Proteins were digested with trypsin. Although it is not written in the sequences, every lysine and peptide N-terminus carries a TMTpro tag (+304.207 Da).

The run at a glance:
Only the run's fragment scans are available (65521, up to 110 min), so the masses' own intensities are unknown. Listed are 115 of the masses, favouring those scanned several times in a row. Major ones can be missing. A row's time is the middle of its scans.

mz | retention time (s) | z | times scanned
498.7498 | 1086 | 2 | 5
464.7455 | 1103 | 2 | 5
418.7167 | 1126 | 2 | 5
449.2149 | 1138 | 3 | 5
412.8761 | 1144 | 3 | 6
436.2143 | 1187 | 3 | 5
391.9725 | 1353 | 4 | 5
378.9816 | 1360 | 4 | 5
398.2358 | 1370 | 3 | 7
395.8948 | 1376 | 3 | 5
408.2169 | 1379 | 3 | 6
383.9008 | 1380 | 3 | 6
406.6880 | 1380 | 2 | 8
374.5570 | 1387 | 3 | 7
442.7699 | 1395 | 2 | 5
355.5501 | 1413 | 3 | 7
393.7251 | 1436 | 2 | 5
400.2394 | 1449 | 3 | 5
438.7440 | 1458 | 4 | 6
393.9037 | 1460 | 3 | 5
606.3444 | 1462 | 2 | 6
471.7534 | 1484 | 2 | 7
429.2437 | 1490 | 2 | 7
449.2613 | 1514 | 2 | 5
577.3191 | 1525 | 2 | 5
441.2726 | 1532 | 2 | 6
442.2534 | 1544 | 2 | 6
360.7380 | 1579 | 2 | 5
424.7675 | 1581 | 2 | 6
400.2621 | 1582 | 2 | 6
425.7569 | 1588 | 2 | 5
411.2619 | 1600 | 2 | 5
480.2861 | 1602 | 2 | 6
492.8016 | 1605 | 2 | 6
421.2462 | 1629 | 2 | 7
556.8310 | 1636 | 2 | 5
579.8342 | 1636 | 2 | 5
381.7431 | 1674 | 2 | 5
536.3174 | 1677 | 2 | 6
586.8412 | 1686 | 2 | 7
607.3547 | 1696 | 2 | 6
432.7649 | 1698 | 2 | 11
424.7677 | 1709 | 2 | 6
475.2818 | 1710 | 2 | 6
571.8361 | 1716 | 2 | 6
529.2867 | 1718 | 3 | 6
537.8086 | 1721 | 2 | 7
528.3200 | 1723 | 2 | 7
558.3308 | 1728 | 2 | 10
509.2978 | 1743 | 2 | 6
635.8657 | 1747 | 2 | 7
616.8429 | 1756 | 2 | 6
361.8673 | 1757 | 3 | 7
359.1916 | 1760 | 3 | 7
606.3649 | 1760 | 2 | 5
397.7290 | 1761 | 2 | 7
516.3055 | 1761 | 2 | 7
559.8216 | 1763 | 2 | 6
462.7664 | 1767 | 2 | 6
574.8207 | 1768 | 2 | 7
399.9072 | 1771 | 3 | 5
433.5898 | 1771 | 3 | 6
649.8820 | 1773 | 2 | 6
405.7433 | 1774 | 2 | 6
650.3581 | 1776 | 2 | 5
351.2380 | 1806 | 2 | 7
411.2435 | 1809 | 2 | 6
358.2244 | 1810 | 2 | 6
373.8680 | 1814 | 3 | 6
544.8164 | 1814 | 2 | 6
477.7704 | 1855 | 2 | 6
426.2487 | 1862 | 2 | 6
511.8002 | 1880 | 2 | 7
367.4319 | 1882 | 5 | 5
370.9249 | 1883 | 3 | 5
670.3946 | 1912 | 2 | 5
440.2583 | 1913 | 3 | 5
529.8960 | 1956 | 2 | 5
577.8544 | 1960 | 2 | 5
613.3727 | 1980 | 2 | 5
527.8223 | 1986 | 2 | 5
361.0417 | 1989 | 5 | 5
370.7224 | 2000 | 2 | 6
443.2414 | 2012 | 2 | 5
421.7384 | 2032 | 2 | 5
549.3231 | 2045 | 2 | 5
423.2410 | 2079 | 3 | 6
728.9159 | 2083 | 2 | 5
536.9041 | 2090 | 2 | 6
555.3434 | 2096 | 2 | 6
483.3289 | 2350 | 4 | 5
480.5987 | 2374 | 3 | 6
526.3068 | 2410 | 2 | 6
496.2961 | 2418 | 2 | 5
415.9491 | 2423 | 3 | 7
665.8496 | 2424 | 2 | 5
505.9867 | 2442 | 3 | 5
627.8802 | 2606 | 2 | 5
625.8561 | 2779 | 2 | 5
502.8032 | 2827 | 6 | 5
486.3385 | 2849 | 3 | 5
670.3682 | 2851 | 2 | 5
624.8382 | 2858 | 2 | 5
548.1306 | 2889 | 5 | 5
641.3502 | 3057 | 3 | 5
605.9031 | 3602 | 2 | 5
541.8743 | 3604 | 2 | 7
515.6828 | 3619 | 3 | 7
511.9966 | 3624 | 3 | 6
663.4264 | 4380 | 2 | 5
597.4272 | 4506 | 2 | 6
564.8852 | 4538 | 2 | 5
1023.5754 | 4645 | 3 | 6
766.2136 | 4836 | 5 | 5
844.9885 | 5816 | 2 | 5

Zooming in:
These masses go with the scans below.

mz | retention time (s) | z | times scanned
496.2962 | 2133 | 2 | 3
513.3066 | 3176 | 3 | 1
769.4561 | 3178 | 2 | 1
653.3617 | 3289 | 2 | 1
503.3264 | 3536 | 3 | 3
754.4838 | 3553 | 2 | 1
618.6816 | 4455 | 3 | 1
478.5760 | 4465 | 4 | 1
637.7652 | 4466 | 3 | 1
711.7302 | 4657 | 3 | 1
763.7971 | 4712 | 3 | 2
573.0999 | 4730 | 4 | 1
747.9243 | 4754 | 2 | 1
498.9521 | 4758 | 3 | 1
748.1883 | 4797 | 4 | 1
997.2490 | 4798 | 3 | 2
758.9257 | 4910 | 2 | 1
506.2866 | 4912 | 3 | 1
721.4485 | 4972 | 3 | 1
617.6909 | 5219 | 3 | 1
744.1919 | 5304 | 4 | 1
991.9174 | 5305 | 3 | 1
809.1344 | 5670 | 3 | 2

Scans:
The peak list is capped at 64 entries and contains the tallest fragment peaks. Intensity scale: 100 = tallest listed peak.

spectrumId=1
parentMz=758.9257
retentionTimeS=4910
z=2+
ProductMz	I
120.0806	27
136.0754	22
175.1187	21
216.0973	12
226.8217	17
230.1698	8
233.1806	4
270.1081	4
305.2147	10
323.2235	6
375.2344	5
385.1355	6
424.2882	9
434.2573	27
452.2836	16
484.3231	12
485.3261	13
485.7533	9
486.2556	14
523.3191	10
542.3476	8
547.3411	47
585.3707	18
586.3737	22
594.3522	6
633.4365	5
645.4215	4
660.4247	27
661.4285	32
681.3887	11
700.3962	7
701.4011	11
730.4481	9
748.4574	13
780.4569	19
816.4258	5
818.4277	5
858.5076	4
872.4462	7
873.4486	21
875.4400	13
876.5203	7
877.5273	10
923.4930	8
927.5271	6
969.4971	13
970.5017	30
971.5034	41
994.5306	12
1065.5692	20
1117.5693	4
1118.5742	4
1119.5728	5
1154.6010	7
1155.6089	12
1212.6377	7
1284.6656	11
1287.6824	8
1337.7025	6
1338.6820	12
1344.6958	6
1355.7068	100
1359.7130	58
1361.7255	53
Assigned peaks: 120.08 (immonium F); 175.12 (y1); 1065.57 (y10); 780.46 (b5); 452.28 (b1); 994.53 (y9); 681.39 (b4); 305.21 (intact tag); 523.32 (b2); 424.29 (a1); 923.49 (y8); 594.35 (b3); 927.53 (b6); 375.23 (y3)
Rank 1: FAASVFTNLSR
Confidence in the match: very high
Not ruled out: none

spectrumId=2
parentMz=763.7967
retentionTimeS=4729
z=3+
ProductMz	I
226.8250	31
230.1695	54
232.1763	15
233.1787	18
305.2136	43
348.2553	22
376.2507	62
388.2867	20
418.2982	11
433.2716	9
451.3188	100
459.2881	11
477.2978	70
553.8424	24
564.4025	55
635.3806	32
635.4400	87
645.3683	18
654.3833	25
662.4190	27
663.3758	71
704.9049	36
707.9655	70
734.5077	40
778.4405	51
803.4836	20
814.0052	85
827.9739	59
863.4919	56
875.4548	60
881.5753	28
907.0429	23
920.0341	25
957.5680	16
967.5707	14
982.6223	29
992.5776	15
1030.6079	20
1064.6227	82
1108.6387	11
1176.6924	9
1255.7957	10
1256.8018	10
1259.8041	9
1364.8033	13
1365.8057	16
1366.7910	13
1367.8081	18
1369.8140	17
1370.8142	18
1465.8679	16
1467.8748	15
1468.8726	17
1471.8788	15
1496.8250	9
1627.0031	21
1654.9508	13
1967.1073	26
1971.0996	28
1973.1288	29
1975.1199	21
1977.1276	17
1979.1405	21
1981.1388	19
Assigned peaks: 451.32 (y1); 635.44 (y3); 814.01 (y9++); 663.38 (b3); 477.30 (b2); 707.97 (y7++); 376.25 (b1); 875.45 (b5); 827.97 (b9++); 863.49 (b10++); 564.40 (y2); 778.44 (b8++); 305.21 (intact tag); 734.51 (y4); 704.90 (b7++); 635.38 (a3); 982.62 (y6); 881.58 (y5); 654.38 (b6++); 920.03 (b11++); 907.04 (y10++); 348.26 (a1); 1627.00 (y9); 645.37 (b3-H2O); 957.57 (y11++); 992.58 (int. PDKTFV); 1654.95 (b9); 459.29 (b2-H2O)
Rank 1: ATWPDKTFVALK
Confidence in the match: very high
Not ruled out: none

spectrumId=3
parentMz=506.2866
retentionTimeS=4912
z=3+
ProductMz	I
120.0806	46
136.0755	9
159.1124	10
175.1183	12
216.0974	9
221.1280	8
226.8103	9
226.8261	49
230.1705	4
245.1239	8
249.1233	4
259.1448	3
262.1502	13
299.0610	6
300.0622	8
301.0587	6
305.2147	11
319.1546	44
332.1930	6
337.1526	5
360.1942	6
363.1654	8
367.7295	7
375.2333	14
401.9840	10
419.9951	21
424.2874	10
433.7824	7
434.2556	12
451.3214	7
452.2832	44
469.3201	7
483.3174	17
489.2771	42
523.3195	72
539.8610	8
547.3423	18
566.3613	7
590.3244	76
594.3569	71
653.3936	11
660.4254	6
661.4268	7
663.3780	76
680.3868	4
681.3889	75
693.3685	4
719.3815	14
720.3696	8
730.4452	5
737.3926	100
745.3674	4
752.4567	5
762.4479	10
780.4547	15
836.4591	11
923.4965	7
The same neutral mass as scan 1, in a different charge state and at about the same time. Recurring here: scan 1's b1, b2, b3, b4, b5, y1, y3 and y8.
Assigned peaks: 737.39 (y6); 590.32 (y5); 663.38 (b4-H2O); 681.39 (b4); 523.32 (b2); 594.36 (b3); 120.08 (immonium F); 452.28 (b1); 489.28 (y4); 780.45 (b5); 719.38 (y6-H2O); 375.23 (y3); 262.15 (y2); 175.12 (y1); 836.46 (y7); 305.21 (intact tag); 653.39 (a4); 762.45 (b5-H2O); 424.29 (a1); 216.10 (int. TN); 363.17 (int. FTN); 720.37 (y6-NH3); 221.13 (int. FT-CO); 245.12 (y2-NH3); 566.36 (a3); 923.50 (y8); 360.19 (y6-H2O++); 752.46 (a5); 249.12 (int. FT)
Rank 1: FAASVFTNLSR
Confidence in the match: very high
Not ruled out: none

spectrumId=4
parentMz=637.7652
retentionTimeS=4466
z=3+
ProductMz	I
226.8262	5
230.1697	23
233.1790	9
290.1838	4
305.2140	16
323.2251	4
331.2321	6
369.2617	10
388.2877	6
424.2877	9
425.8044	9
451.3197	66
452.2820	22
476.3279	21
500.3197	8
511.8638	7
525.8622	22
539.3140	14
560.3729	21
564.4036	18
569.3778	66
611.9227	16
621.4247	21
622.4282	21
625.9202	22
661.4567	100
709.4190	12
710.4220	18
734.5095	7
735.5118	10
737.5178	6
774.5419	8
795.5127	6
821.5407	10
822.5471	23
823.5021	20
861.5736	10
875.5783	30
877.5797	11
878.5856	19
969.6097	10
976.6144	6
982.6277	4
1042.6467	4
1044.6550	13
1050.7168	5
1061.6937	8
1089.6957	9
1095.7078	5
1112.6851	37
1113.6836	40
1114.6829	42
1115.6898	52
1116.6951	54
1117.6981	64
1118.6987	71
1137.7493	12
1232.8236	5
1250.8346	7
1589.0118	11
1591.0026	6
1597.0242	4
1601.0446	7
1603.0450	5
Assigned peaks: 661.46 (y3); 569.38 (b5++); 451.32 (y1); 625.92 (b6++); 525.86 (b4++); 560.37 (b5-H2O++); 476.33 (b3++); 564.40 (y2); 305.21 (intact tag); 1044.66 (y7-NH3); 1137.75 (b5); 861.57 (y5); 369.26 (b1++); 425.80 (b2++); 774.54 (y4); 1061.69 (y7); 1250.83 (b6); 331.23 (y3++); 737.52 (b1); 1050.72 (b4); 1232.82 (b6-H2O)
Rank 1: KITVSIPLK
Confidence in the match: very high
Not ruled out: none

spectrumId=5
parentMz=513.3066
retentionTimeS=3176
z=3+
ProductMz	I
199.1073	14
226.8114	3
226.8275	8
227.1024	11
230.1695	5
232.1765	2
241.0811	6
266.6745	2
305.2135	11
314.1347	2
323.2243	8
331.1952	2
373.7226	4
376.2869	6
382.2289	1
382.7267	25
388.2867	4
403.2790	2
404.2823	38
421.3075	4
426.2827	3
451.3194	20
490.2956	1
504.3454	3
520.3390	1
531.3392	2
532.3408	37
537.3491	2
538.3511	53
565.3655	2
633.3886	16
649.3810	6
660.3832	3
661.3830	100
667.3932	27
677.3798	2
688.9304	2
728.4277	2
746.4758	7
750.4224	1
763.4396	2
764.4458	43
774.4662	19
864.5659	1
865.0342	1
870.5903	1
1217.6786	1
Assigned peaks: 661.38 (b3); 538.35 (y2); 764.45 (y4); 404.28 (b1); 532.34 (b2); 667.39 (y3); 382.73 (y4++); 451.32 (y1); 774.47 (b4); 633.39 (a3); 199.11 (int. PE-CO); 227.10 (int. PE); 305.21 (intact tag); 746.48 (a4); 376.29 (a1); 649.38 (y3-H2O); 373.72 (y4-H2O++); 504.35 (a2); 314.13 (int. PES); 520.34 (y2-H2O)
Rank 1: VQELPESK
Confidence in the match: very high
Not ruled out: none

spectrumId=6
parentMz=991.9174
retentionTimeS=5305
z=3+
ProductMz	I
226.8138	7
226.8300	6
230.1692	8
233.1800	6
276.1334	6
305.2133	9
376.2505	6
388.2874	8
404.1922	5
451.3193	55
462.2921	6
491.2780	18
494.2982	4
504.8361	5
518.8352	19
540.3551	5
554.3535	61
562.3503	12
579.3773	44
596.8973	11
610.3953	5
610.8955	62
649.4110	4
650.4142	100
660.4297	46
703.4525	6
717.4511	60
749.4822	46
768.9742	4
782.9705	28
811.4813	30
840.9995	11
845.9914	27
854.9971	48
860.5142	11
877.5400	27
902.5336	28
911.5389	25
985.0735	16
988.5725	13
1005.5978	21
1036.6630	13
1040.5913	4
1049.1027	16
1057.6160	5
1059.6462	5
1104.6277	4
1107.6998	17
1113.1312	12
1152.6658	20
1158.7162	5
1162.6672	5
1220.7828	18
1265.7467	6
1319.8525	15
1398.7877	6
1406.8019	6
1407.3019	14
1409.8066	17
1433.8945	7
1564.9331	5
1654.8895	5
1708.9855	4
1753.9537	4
Assigned peaks: 650.41 (y3); 610.90 (b6++); 554.35 (b5++); 717.45 (b8++); 451.32 (y1); 855.00 (b11++); 749.48 (y4); 660.43 (b7++); 579.38 (y2); 811.48 (b10++); 902.53 (b12-H2O++); 782.97 (b9++); 877.54 (y5); 845.99 (b11-H2O++); 911.54 (b12++); 1005.60 (y6); 1152.67 (y7); 518.84 (b4++); 491.28 (b2); 1220.78 (b6); 1107.70 (b5); 1409.81 (y10); 1049.10 (b14++); 985.07 (b13++); 1319.85 (b7); 1036.66 (b4); 988.57 (y6-NH3); 562.35 (y2-NH3); 1113.13 (b15++); 860.51 (y5-NH3); 305.21 (intact tag); 1433.89 (b8); 462.29 (b3++); 376.25 (b1); 276.13 (int. FQ); 1265.75 (y8); 404.19 (int. FQQ); 1564.93 (b9); 1654.89 (y12); 1162.67 (b16++); 1040.59 (b14-NH3++); 1104.63 (b15-NH3++); 1753.95 (y13); 1708.99 (b11)
Rank 1: ADKIAIVNMGSLFQQVAQK
Confidence in the match: very high
Not ruled out: none

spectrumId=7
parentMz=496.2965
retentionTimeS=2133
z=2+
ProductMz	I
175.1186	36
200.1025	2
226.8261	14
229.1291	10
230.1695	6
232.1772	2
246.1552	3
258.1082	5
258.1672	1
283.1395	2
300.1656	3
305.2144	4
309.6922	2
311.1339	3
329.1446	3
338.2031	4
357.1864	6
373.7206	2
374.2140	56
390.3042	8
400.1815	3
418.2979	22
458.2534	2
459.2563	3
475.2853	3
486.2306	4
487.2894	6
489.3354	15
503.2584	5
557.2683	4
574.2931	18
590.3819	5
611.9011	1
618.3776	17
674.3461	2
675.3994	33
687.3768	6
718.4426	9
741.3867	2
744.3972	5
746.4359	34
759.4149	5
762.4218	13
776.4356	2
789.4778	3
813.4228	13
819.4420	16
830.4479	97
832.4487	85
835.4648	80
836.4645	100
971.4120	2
Assigned peaks: 374.21 (y4); 175.12 (y1); 746.44 (b5); 675.40 (b4); 418.30 (b1); 574.29 (y6); 618.38 (b3); 489.34 (b2); 229.13 (y2-NH3); 718.44 (a5); 390.30 (a1); 487.29 (prec-H2O++); 357.19 (y4-NH3); 258.11 (int. AEG); 503.26 (y5); 590.38 (a3); 305.21 (intact tag); 557.27 (y6-NH3); 486.23 (y5-NH3); 246.16 (y2); 329.14 (int. AEGA); 300.17 (y3-NH3); 200.10 (int. GAA)
Rank 1: LAEGAAR
Confidence in the match: very high
Not ruled out: none

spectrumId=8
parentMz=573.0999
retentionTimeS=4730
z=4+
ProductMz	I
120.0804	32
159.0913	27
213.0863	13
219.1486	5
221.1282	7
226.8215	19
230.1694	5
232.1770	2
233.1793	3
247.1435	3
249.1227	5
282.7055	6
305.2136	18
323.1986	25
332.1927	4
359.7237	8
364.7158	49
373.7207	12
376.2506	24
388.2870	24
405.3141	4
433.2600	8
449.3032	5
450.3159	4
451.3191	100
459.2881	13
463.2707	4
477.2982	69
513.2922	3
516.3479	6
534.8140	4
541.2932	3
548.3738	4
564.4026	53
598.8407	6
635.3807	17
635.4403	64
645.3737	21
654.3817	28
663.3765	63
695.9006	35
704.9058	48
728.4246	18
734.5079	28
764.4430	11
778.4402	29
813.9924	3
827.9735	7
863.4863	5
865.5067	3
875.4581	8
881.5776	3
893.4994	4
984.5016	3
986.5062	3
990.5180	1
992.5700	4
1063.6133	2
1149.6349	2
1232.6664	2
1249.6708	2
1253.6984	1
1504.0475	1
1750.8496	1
Same neutral mass as scan 2, in a different charge state and at about the same time. The peaks in common include scan 2's b8++, b9++, b10++, y1, y2, y3, y4 and y5.
Assigned peaks: 451.32 (y1); 477.30 (b2); 635.44 (y3); 663.38 (b3); 564.40 (y2); 704.91 (b7++); 695.90 (b7-H2O++); 120.08 (immonium F); 778.44 (b8++); 734.51 (y4); 654.38 (b6++); 159.09 (immonium W); 376.25 (b1); 305.21 (intact tag); 635.38 (a3); 213.09 (int. PD); 459.29 (b2-H2O); 875.46 (b5); 221.13 (int. TF-CO); 827.97 (b9++); 282.71 (y2++); 449.30 (a2); 249.12 (int. TF); 863.49 (b10++); 219.15 (int. FV-CO); 893.50 (int. PDKTF); 992.57 (int. PDKTFV); 881.58 (y5); 247.14 (int. FV)
Rank 1: ATWPDKTFVALK
Confidence in the match: very high
Not ruled out: none

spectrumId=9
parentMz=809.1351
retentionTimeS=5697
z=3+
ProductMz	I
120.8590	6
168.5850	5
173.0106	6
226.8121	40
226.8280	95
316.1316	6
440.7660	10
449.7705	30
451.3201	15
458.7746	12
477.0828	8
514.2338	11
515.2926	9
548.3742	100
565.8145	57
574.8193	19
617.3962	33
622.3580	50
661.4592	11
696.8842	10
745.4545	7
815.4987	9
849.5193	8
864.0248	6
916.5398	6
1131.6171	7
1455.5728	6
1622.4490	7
Assigned peaks: 548.37 (y2); 617.40 (b3); 451.32 (y1); 661.46 (y3); 815.50 (b5); 849.52 (y5); 1131.62 (b8-NH3); 916.54 (b6)
Rank 1: AQLPTTMTLMALGMLPK
Confidence in the match: high
Not ruled out: none

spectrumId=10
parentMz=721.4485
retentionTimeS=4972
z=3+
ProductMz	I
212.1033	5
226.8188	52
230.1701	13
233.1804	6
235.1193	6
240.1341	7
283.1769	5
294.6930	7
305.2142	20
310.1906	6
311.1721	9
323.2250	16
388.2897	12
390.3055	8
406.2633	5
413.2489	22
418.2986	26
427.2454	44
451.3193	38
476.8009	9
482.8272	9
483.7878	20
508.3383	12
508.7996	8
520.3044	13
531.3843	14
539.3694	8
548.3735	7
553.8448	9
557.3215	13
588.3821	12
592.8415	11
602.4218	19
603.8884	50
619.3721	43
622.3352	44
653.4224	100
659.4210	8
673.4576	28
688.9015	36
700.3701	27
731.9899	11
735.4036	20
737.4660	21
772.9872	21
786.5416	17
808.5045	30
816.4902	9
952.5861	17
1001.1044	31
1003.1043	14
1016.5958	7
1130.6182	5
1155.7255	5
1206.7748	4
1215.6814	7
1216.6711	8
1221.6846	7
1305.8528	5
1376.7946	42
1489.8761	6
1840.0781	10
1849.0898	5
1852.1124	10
Assigned peaks: 1376.79 (y10); 688.90 (y10++); 673.46 (b4); 700.37 (y7); 418.30 (b1); 305.21 (intact tag); 602.42 (b3); 786.54 (b5); 531.38 (b2); 731.99 (b8++); 816.49 (y13++); 390.31 (a1); 1489.88 (y11)
Rank 1: LLAALPFKPTGAQAR
Confidence in the match: high
Not ruled out: none

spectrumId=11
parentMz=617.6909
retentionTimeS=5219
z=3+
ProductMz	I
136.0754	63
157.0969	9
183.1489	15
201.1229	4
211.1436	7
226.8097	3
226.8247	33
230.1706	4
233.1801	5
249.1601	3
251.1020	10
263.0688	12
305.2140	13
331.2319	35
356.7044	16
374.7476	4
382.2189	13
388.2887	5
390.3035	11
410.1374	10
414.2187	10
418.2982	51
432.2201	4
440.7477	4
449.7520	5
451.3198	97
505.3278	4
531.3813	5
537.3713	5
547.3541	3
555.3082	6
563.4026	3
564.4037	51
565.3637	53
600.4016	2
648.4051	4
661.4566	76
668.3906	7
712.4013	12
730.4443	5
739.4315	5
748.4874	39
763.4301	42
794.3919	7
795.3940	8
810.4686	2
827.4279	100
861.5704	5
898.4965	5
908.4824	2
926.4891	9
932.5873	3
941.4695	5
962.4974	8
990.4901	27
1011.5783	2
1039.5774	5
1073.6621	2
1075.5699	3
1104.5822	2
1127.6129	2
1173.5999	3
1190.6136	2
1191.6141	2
Assigned peaks: 827.43 (b4); 451.32 (y1); 661.46 (y3); 136.08 (immonium Y); 565.36 (b2); 418.30 (b1); 564.40 (y2); 763.43 (b4-CH4SO); 748.49 (y4); 331.23 (y3++); 990.49 (b5); 183.15 (int. PL-CO); 305.21 (intact tag); 712.40 (b3); 263.07 (int. M(ox)D); 390.30 (a1); 410.14 (int. FM(ox)D); 926.49 (b5-CH4SO); 962.50 (a5); 211.14 (int. PL); 1039.58 (b6-CH4SO); 537.37 (a2); 861.57 (y5); 374.75 (y4++); 648.41 (b3-CH4SO); 201.12 (int. LS); 547.35 (b2-H2O); 1190.61 (b7); 1191.61 (b7 iso1)
Rank 1: LFM(ox)DYLSPLK
Confidence in the match: very high
Not ruled out: none

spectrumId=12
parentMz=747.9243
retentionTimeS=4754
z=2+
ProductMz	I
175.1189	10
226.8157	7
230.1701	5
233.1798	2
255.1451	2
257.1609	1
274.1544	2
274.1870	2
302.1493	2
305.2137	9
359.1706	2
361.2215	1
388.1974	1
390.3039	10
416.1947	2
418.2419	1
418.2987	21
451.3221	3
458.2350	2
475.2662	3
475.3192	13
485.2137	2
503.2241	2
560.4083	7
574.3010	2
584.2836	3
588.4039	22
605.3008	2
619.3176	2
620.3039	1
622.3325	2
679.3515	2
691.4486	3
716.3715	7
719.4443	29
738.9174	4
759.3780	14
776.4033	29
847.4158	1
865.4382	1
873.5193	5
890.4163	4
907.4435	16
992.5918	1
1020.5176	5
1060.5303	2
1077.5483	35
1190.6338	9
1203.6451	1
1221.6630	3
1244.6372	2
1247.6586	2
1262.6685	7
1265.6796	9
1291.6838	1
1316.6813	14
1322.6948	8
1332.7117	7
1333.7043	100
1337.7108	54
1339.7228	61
Assigned peaks: 1077.55 (y11); 776.40 (y8); 719.44 (b4); 588.40 (b3); 418.30 (b1); 907.44 (y9); 759.38 (y8-NH3); 475.32 (b2); 390.30 (a1); 175.12 (y1); 305.21 (intact tag); 560.41 (a3); 873.52 (b6); 890.42 (y9-NH3); 738.92 (prec-H2O++); 475.27 (y5); 691.45 (a4); 1221.66 (b10); 679.35 (y7); 458.24 (y5-NH3); 274.19 (y2); 622.33 (y6); 503.22 (int. PGFGGS); 359.17 (int. PGFG); 302.15 (int. PGF); 605.30 (y6-NH3); 1060.53 (y11-NH3); 416.19 (int. PGFGG); 257.16 (y2-NH3); 418.24 (y4); 1203.65 (b10-H2O); 361.22 (y3)
Rank 1: LGIMPGFGGSVR
Confidence in the match: very high
Not ruled out: none

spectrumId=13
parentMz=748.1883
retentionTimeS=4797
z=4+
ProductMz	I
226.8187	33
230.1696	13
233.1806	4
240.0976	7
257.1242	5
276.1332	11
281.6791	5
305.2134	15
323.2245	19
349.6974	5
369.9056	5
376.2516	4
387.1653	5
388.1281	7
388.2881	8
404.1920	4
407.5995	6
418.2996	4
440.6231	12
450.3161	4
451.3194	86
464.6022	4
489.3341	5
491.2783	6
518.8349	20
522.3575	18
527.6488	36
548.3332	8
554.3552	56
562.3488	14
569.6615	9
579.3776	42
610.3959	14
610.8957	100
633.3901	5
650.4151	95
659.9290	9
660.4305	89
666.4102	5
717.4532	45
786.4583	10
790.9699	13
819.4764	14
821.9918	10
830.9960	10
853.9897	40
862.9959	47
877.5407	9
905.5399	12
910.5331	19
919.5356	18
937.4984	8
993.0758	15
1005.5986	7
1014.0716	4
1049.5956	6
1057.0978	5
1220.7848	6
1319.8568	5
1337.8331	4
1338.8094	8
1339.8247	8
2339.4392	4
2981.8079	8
Compared with scan 6, this peptide measures about 15.99 Da heavier. Shared peaks include that scan's b7, b7++, b8++, y1, y2, y3, y5 and y6. Shifted by that mass, divided by the ion's charge: scan 6's b9++ to 790.97, b10++ to 819.48, b11++ to 863.00, b12++ to 919.54, b13++ to 993.08.
Assigned peaks: 610.90 (b6++); 650.42 (y3); 660.43 (b7++); 451.32 (y1); 554.36 (b5++); 863.00 (b11++); 717.45 (b8++); 579.38 (y2); 853.99 (b11-H2O++); 518.83 (b4++); 910.53 (b12-H2O++); 919.54 (b12++); 993.08 (b13++); 305.21 (intact tag); 819.48 (b10++); 562.35 (y2-NH3); 790.97 (b9++); 276.13 (int. FQ); 877.54 (y5); 548.33 (int. DK); 1005.60 (y6); 491.28 (b2); 1220.78 (b6); 257.12 (int. QQ); 1057.10 (b14++); 281.68 (y2-NH3++); 1319.86 (b7); 376.25 (b1); 404.19 (int. FQQ)
Rank 1: ADKIAIVNM(ox)GSLFQQVAQK
Confidence in the match: very high
Not ruled out: none

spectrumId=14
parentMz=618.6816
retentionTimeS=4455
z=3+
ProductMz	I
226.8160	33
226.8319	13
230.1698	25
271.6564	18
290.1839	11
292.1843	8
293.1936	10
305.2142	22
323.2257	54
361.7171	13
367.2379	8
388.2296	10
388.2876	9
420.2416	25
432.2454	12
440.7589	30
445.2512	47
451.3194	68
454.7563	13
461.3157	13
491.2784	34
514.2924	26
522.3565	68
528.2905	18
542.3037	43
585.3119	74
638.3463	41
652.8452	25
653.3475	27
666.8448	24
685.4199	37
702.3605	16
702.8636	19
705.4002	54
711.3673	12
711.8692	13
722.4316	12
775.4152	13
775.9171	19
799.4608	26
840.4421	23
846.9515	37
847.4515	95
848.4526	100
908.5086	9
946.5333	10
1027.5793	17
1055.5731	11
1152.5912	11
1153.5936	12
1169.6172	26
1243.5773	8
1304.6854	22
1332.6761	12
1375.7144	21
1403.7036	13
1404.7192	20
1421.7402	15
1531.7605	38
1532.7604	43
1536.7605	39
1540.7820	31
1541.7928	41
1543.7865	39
Assigned peaks: 585.31 (b6++); 522.36 (y2); 451.32 (y1); 705.40 (b3-NH3); 685.42 (y3); 799.46 (y4); 1169.62 (b6); 666.84 (b7++); 1304.69 (a7); 305.21 (intact tag); 702.86 (b8++ iso1); 528.29 (b5++); 1027.58 (a5); 702.36 (b8++); 461.32 (b1); 361.72 (b3++); 454.76 (b4++); 1153.59 (b6-NH3 iso1); 722.43 (b3); 1332.68 (b7); 1152.59 (b6-NH3); 1055.57 (b5); 946.53 (y5); 908.51 (b4)
Rank 1: RFNWFNYAK
Confidence in the match: very high
Not ruled out: none

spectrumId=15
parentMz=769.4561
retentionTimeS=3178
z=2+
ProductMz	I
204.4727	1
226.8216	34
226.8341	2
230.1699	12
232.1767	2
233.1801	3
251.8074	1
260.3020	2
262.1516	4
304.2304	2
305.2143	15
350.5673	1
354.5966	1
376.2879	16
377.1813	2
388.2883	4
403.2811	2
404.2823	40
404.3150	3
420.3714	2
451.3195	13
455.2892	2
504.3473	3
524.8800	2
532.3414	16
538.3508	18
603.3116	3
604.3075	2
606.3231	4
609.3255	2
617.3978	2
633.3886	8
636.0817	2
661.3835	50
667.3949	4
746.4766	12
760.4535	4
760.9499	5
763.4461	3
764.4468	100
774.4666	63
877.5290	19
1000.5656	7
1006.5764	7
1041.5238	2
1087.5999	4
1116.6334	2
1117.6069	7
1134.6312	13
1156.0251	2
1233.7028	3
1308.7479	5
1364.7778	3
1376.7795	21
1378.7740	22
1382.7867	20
Same neutral mass as scan 5, in a different charge state and at about the same time. The peaks in common include scan 5's b1, b2, b3, b4, y1, y2, y3 and y4.
Assigned peaks: 764.45 (y4); 774.47 (b4); 661.38 (b3); 404.28 (b1); 877.53 (y5); 538.35 (y2); 532.34 (b2); 376.29 (a1); 305.21 (intact tag); 1134.63 (y7); 451.32 (y1); 746.48 (a4); 633.39 (a3); 1117.61 (y7-NH3); 1006.58 (y6); 1000.57 (b6); 760.95 (prec-NH3++); 1087.60 (b7); 760.45 (prec-H2O++); 667.39 (y3); 504.35 (a2)
Rank 1: VQELPESK
Confidence in the match: very high
Not ruled out: none

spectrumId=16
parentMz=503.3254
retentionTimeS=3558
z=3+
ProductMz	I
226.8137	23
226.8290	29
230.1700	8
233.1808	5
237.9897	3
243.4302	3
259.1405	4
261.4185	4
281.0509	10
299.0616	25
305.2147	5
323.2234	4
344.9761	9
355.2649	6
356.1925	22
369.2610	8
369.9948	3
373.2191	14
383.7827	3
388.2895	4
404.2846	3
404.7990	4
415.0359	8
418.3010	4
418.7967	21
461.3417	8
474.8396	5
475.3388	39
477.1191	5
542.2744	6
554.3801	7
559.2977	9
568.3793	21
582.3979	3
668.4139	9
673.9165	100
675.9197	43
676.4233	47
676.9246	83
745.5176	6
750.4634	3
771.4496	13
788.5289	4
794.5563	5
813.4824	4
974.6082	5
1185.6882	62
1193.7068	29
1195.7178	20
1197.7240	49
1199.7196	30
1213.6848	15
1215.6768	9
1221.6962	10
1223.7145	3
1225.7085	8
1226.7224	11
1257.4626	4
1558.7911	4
Assigned peaks: 475.34 (b3++); 356.19 (y3-NH3); 418.80 (b2++); 568.38 (b4++); 373.22 (y3); 771.45 (y6); 559.30 (y4); 369.26 (b1++); 542.27 (y4-NH3); 305.21 (intact tag); 259.14 (y2-NH3)
Rank 1: KVIWPTR
Confidence in the match: high
Not ruled out: none

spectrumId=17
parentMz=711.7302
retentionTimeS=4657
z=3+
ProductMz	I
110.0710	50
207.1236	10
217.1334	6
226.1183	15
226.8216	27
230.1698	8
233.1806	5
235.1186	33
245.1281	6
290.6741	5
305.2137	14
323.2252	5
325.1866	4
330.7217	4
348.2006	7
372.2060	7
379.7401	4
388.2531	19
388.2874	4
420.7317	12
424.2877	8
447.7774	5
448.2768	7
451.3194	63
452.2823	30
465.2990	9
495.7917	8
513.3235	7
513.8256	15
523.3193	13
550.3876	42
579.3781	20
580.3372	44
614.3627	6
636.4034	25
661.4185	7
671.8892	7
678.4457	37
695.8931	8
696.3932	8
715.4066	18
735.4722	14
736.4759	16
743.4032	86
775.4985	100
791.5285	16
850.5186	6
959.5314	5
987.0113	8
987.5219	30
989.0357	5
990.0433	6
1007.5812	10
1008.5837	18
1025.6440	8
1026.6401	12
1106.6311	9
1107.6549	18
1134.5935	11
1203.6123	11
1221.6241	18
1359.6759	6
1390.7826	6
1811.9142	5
Assigned peaks: 775.50 (y4); 743.40 (b3); 451.32 (y1); 110.07 (immonium H); 580.34 (b2); 550.39 (y2); 678.45 (y3); 235.12 (int. HP); 452.28 (b1); 987.52 (b5); 388.25 (y4++); 1221.62 (b7); 715.41 (a3); 226.12 (int. PQ); 305.21 (intact tag); 1203.61 (b7-H2O); 1134.59 (b6); 207.12 (int. HP-CO); 696.39 (y9++ iso1); 424.29 (a1); 695.89 (y9++); 661.42 (y3-NH3); 1390.78 (y9); 245.13 (int. PF); 217.13 (int. PF-CO); 959.53 (a5); 379.74 (y4-NH3++); 325.19 (int. PQV)
Rank 1: FQYPFFSHPQVK
Confidence in the match: very high
Not ruled out: none
Probably co-isolated: FALVNTGVPHLVQK, charge 3, m/z 711.10; its peaks: 523.32 (b2); 579.38 (y2); 636.40 (b3); 735.47 (b4); 791.53 (y4); 1007.58 (b7); 1025.64 (y6)

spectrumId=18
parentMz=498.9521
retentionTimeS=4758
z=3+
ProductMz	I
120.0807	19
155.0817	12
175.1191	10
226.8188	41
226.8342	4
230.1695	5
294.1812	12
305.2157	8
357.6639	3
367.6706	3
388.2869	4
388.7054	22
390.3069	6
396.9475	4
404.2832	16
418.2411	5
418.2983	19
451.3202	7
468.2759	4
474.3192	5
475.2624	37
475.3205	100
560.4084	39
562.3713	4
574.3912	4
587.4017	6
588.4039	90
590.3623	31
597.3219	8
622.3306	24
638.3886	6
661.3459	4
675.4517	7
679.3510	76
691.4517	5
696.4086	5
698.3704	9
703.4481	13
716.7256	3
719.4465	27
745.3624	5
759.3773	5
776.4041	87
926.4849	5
The same neutral mass as scan 12, at another charge and at about the same time. Recurring here: scan 12's b3, b4, y1, y4, y5, y6, y7 and y8.
Assigned peaks: 475.32 (b2); 588.40 (b3); 776.40 (y8); 679.35 (y7); 560.41 (a3); 475.26 (y5); 719.45 (b4); 622.33 (y6); 388.71 (y8++); 120.08 (immonium F); 418.30 (b1); 155.08 (int. PG); 175.12 (y1); 305.22 (intact tag); 390.31 (a1); 418.24 (y4); 759.38 (y8-NH3); 691.45 (a4); 661.35 (y7-H2O)
Rank 1: LGIMPGFGGSVR
Confidence in the match: very high
Not ruled out: none

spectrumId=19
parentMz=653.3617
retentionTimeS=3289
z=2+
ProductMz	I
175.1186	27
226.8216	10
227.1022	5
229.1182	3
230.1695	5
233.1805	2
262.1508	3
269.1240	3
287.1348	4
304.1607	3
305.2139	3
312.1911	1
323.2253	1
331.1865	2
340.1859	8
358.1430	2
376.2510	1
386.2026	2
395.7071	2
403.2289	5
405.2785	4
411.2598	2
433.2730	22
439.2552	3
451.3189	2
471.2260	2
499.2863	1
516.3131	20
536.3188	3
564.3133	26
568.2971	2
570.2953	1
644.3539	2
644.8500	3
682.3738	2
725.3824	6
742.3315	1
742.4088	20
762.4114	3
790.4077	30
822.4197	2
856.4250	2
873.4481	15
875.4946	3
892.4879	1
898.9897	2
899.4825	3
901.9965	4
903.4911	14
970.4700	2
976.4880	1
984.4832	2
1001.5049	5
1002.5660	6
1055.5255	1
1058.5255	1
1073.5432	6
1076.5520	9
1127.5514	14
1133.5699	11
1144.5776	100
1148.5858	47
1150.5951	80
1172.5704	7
Assigned peaks: 790.41 (b4); 175.12 (y1); 564.31 (b2); 433.27 (b1); 516.31 (y4); 742.41 (y6); 873.45 (y7); 903.49 (b5); 340.19 (int. PEI); 725.38 (y6-NH3); 1002.57 (b6); 403.23 (y3); 405.28 (a1); 287.13 (y2-NH3); 304.16 (y2); 305.21 (intact tag); 439.26 (int. PEIV); 536.32 (a2); 762.41 (a4); 875.49 (a5); 644.85 (prec-NH3++); 568.30 (int. PEIVE); 856.43 (y7-NH3); 471.23 (int. MPEI); 386.20 (y3-NH3); 358.14 (int. MPE); 644.35 (prec-H2O++); 499.29 (y4-NH3)
Rank 1: QMPEIVER
Confidence in the match: very high
Not ruled out: none

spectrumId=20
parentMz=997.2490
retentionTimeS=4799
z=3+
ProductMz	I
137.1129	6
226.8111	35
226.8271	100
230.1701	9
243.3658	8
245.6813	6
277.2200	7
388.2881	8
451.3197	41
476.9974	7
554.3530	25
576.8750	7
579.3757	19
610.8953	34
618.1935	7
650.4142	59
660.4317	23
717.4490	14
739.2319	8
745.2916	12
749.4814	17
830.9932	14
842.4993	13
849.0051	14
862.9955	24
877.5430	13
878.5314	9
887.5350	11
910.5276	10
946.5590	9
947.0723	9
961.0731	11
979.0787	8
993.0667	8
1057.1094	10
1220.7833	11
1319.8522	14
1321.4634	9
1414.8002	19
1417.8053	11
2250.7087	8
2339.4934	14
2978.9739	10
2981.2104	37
Same neutral mass as scan 13, at another charge and at about the same time. Recurring here: that scan's b8++, b11++, b13++, b14++, y1, y2, y3 and y5.
Assigned peaks: 650.41 (y3); 451.32 (y1); 610.90 (b6++); 554.35 (b5++); 863.00 (b11++); 660.43 (b7++); 579.38 (y2); 749.48 (y4); 1319.85 (b7); 717.45 (b8++); 877.54 (y5); 1220.78 (b6); 910.53 (b12-H2O++); 1057.11 (b14++); 993.07 (b13++)
Rank 1: ADKIAIVNM(ox)GSLFQQVAQK
Confidence in the match: very high
Not ruled out: none

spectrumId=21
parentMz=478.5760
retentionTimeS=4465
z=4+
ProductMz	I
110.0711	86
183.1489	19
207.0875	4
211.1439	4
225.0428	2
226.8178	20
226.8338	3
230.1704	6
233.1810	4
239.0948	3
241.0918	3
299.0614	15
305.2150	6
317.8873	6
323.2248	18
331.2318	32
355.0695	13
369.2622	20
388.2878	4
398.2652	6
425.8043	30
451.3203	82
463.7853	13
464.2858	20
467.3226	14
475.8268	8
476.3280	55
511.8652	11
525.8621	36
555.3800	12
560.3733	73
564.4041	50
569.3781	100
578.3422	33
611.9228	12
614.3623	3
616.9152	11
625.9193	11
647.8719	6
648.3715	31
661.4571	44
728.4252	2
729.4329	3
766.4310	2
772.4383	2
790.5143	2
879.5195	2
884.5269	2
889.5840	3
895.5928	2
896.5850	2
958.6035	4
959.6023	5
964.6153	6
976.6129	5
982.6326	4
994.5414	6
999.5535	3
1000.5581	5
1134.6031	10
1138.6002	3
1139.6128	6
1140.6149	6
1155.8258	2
Same neutral mass as scan 4, at another charge and at about the same time. Shared peaks include scan 4's b3++, b4++, b5++, b6++, y1, y2, y3 and y3++.
Assigned peaks: 569.38 (b5++); 451.32 (y1); 560.37 (b5-H2O++); 476.33 (b3++); 564.40 (y2); 661.46 (y3); 525.86 (b4++); 331.23 (y3++); 425.80 (b2++); 369.26 (b1++); 183.15 (int. IP-CO); 467.32 (b3-H2O++); 625.92 (b6++); 616.92 (b6-H2O++); 305.22 (intact tag); 211.14 (int. IP)
Rank 1: KITVSIPLK
Confidence in the match: very high
Not ruled out: none

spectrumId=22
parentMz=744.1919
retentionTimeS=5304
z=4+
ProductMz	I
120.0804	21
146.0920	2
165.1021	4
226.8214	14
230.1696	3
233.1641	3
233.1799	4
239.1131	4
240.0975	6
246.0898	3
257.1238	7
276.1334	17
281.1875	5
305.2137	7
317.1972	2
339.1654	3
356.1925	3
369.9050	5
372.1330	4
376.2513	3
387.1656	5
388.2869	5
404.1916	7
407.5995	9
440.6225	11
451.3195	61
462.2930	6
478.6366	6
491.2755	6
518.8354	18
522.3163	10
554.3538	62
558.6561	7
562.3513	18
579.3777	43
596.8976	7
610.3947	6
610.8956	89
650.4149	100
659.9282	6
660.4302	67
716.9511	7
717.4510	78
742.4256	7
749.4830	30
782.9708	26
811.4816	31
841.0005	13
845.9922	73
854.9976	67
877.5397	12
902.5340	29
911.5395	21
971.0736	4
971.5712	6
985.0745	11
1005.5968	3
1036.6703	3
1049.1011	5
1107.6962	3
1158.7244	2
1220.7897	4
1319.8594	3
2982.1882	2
The same neutral mass as scan 6, at another charge and at about the same time. The peaks in common include scan 6's b13++, b14++, y1, y2, y3, y4, y5 and y6.
Assigned peaks: 650.41 (y3); 610.90 (b6++); 717.45 (b8++); 845.99 (b11-H2O++); 855.00 (b11++); 660.43 (b7++); 554.35 (b5++); 451.32 (y1); 579.38 (y2); 811.48 (b10++); 749.48 (y4); 902.53 (b12-H2O++); 782.97 (b9++); 120.08 (immonium F); 911.54 (b12++); 518.84 (b4++); 562.35 (y2-NH3); 276.13 (int. FQ); 877.54 (y5); 985.07 (b13++); 404.19 (int. FQQ); 257.12 (int. QQ); 305.21 (intact tag); 462.29 (b3++); 491.28 (b2); 1049.10 (b14++); 1220.79 (b6); 1107.70 (b5); 1005.60 (y6); 1319.86 (b7); 356.19 (int. QQV); 246.09 (int. NM); 1036.67 (b4); 376.25 (b1); 317.20 (y3-NH3++)
Rank 1: ADKIAIVNMGSLFQQVAQK
Confidence in the match: very high
Not ruled out: none

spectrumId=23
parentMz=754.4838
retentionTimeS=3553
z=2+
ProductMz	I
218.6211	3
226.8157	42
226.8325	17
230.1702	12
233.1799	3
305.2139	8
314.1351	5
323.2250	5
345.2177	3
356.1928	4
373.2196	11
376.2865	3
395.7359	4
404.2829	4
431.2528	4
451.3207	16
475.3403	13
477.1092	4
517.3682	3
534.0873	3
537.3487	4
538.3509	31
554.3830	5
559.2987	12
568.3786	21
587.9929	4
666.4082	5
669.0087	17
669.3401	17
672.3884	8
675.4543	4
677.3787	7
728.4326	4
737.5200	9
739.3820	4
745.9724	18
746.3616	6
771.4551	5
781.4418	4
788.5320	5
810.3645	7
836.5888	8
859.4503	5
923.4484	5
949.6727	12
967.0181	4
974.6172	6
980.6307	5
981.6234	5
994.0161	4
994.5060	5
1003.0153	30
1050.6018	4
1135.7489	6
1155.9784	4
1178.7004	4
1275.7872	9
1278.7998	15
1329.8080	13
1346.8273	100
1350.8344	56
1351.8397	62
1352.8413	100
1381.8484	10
The same neutral mass as scan 16, in a different charge state and at about the same time. The peaks in common include scan 16's b4++, y3, y4 and y6.
Assigned peaks: 568.38 (b4++); 745.97 (prec-NH3++); 559.30 (y4); 949.67 (b3); 373.22 (y3); 737.52 (b1); 836.59 (b2); 305.21 (intact tag); 672.39 (y5); 1135.75 (b4); 771.46 (y6); 356.19 (y3-NH3)
Rank 1: KVIWPTR
Confidence in the match: high
Not ruled out: none

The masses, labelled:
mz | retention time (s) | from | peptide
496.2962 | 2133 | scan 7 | LAEGAAR
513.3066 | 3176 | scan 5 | VQELPESK
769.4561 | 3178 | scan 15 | VQELPESK
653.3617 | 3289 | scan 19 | QMPEIVER
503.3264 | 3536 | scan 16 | KVIWPTR
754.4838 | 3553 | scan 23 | KVIWPTR
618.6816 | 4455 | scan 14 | RFNWFNYAK
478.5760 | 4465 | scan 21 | KITVSIPLK
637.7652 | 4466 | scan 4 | KITVSIPLK
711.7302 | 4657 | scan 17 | FQYPFFSHPQVK
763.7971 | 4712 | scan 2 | ATWPDKTFVALK
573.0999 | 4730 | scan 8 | ATWPDKTFVALK
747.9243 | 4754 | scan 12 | LGIMPGFGGSVR
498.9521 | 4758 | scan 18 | LGIMPGFGGSVR
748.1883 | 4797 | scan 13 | ADKIAIVNM(ox)GSLFQQVAQK
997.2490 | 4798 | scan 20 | ADKIAIVNM(ox)GSLFQQVAQK
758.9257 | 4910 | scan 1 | FAASVFTNLSR
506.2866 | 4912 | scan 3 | FAASVFTNLSR
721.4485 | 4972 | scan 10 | LLAALPFKPTGAQAR
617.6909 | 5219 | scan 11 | LFM(ox)DYLSPLK
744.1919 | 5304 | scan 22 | ADKIAIVNMGSLFQQVAQK
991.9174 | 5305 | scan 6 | ADKIAIVNMGSLFQQVAQK
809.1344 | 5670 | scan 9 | AQLPTTMTLMALGMLPK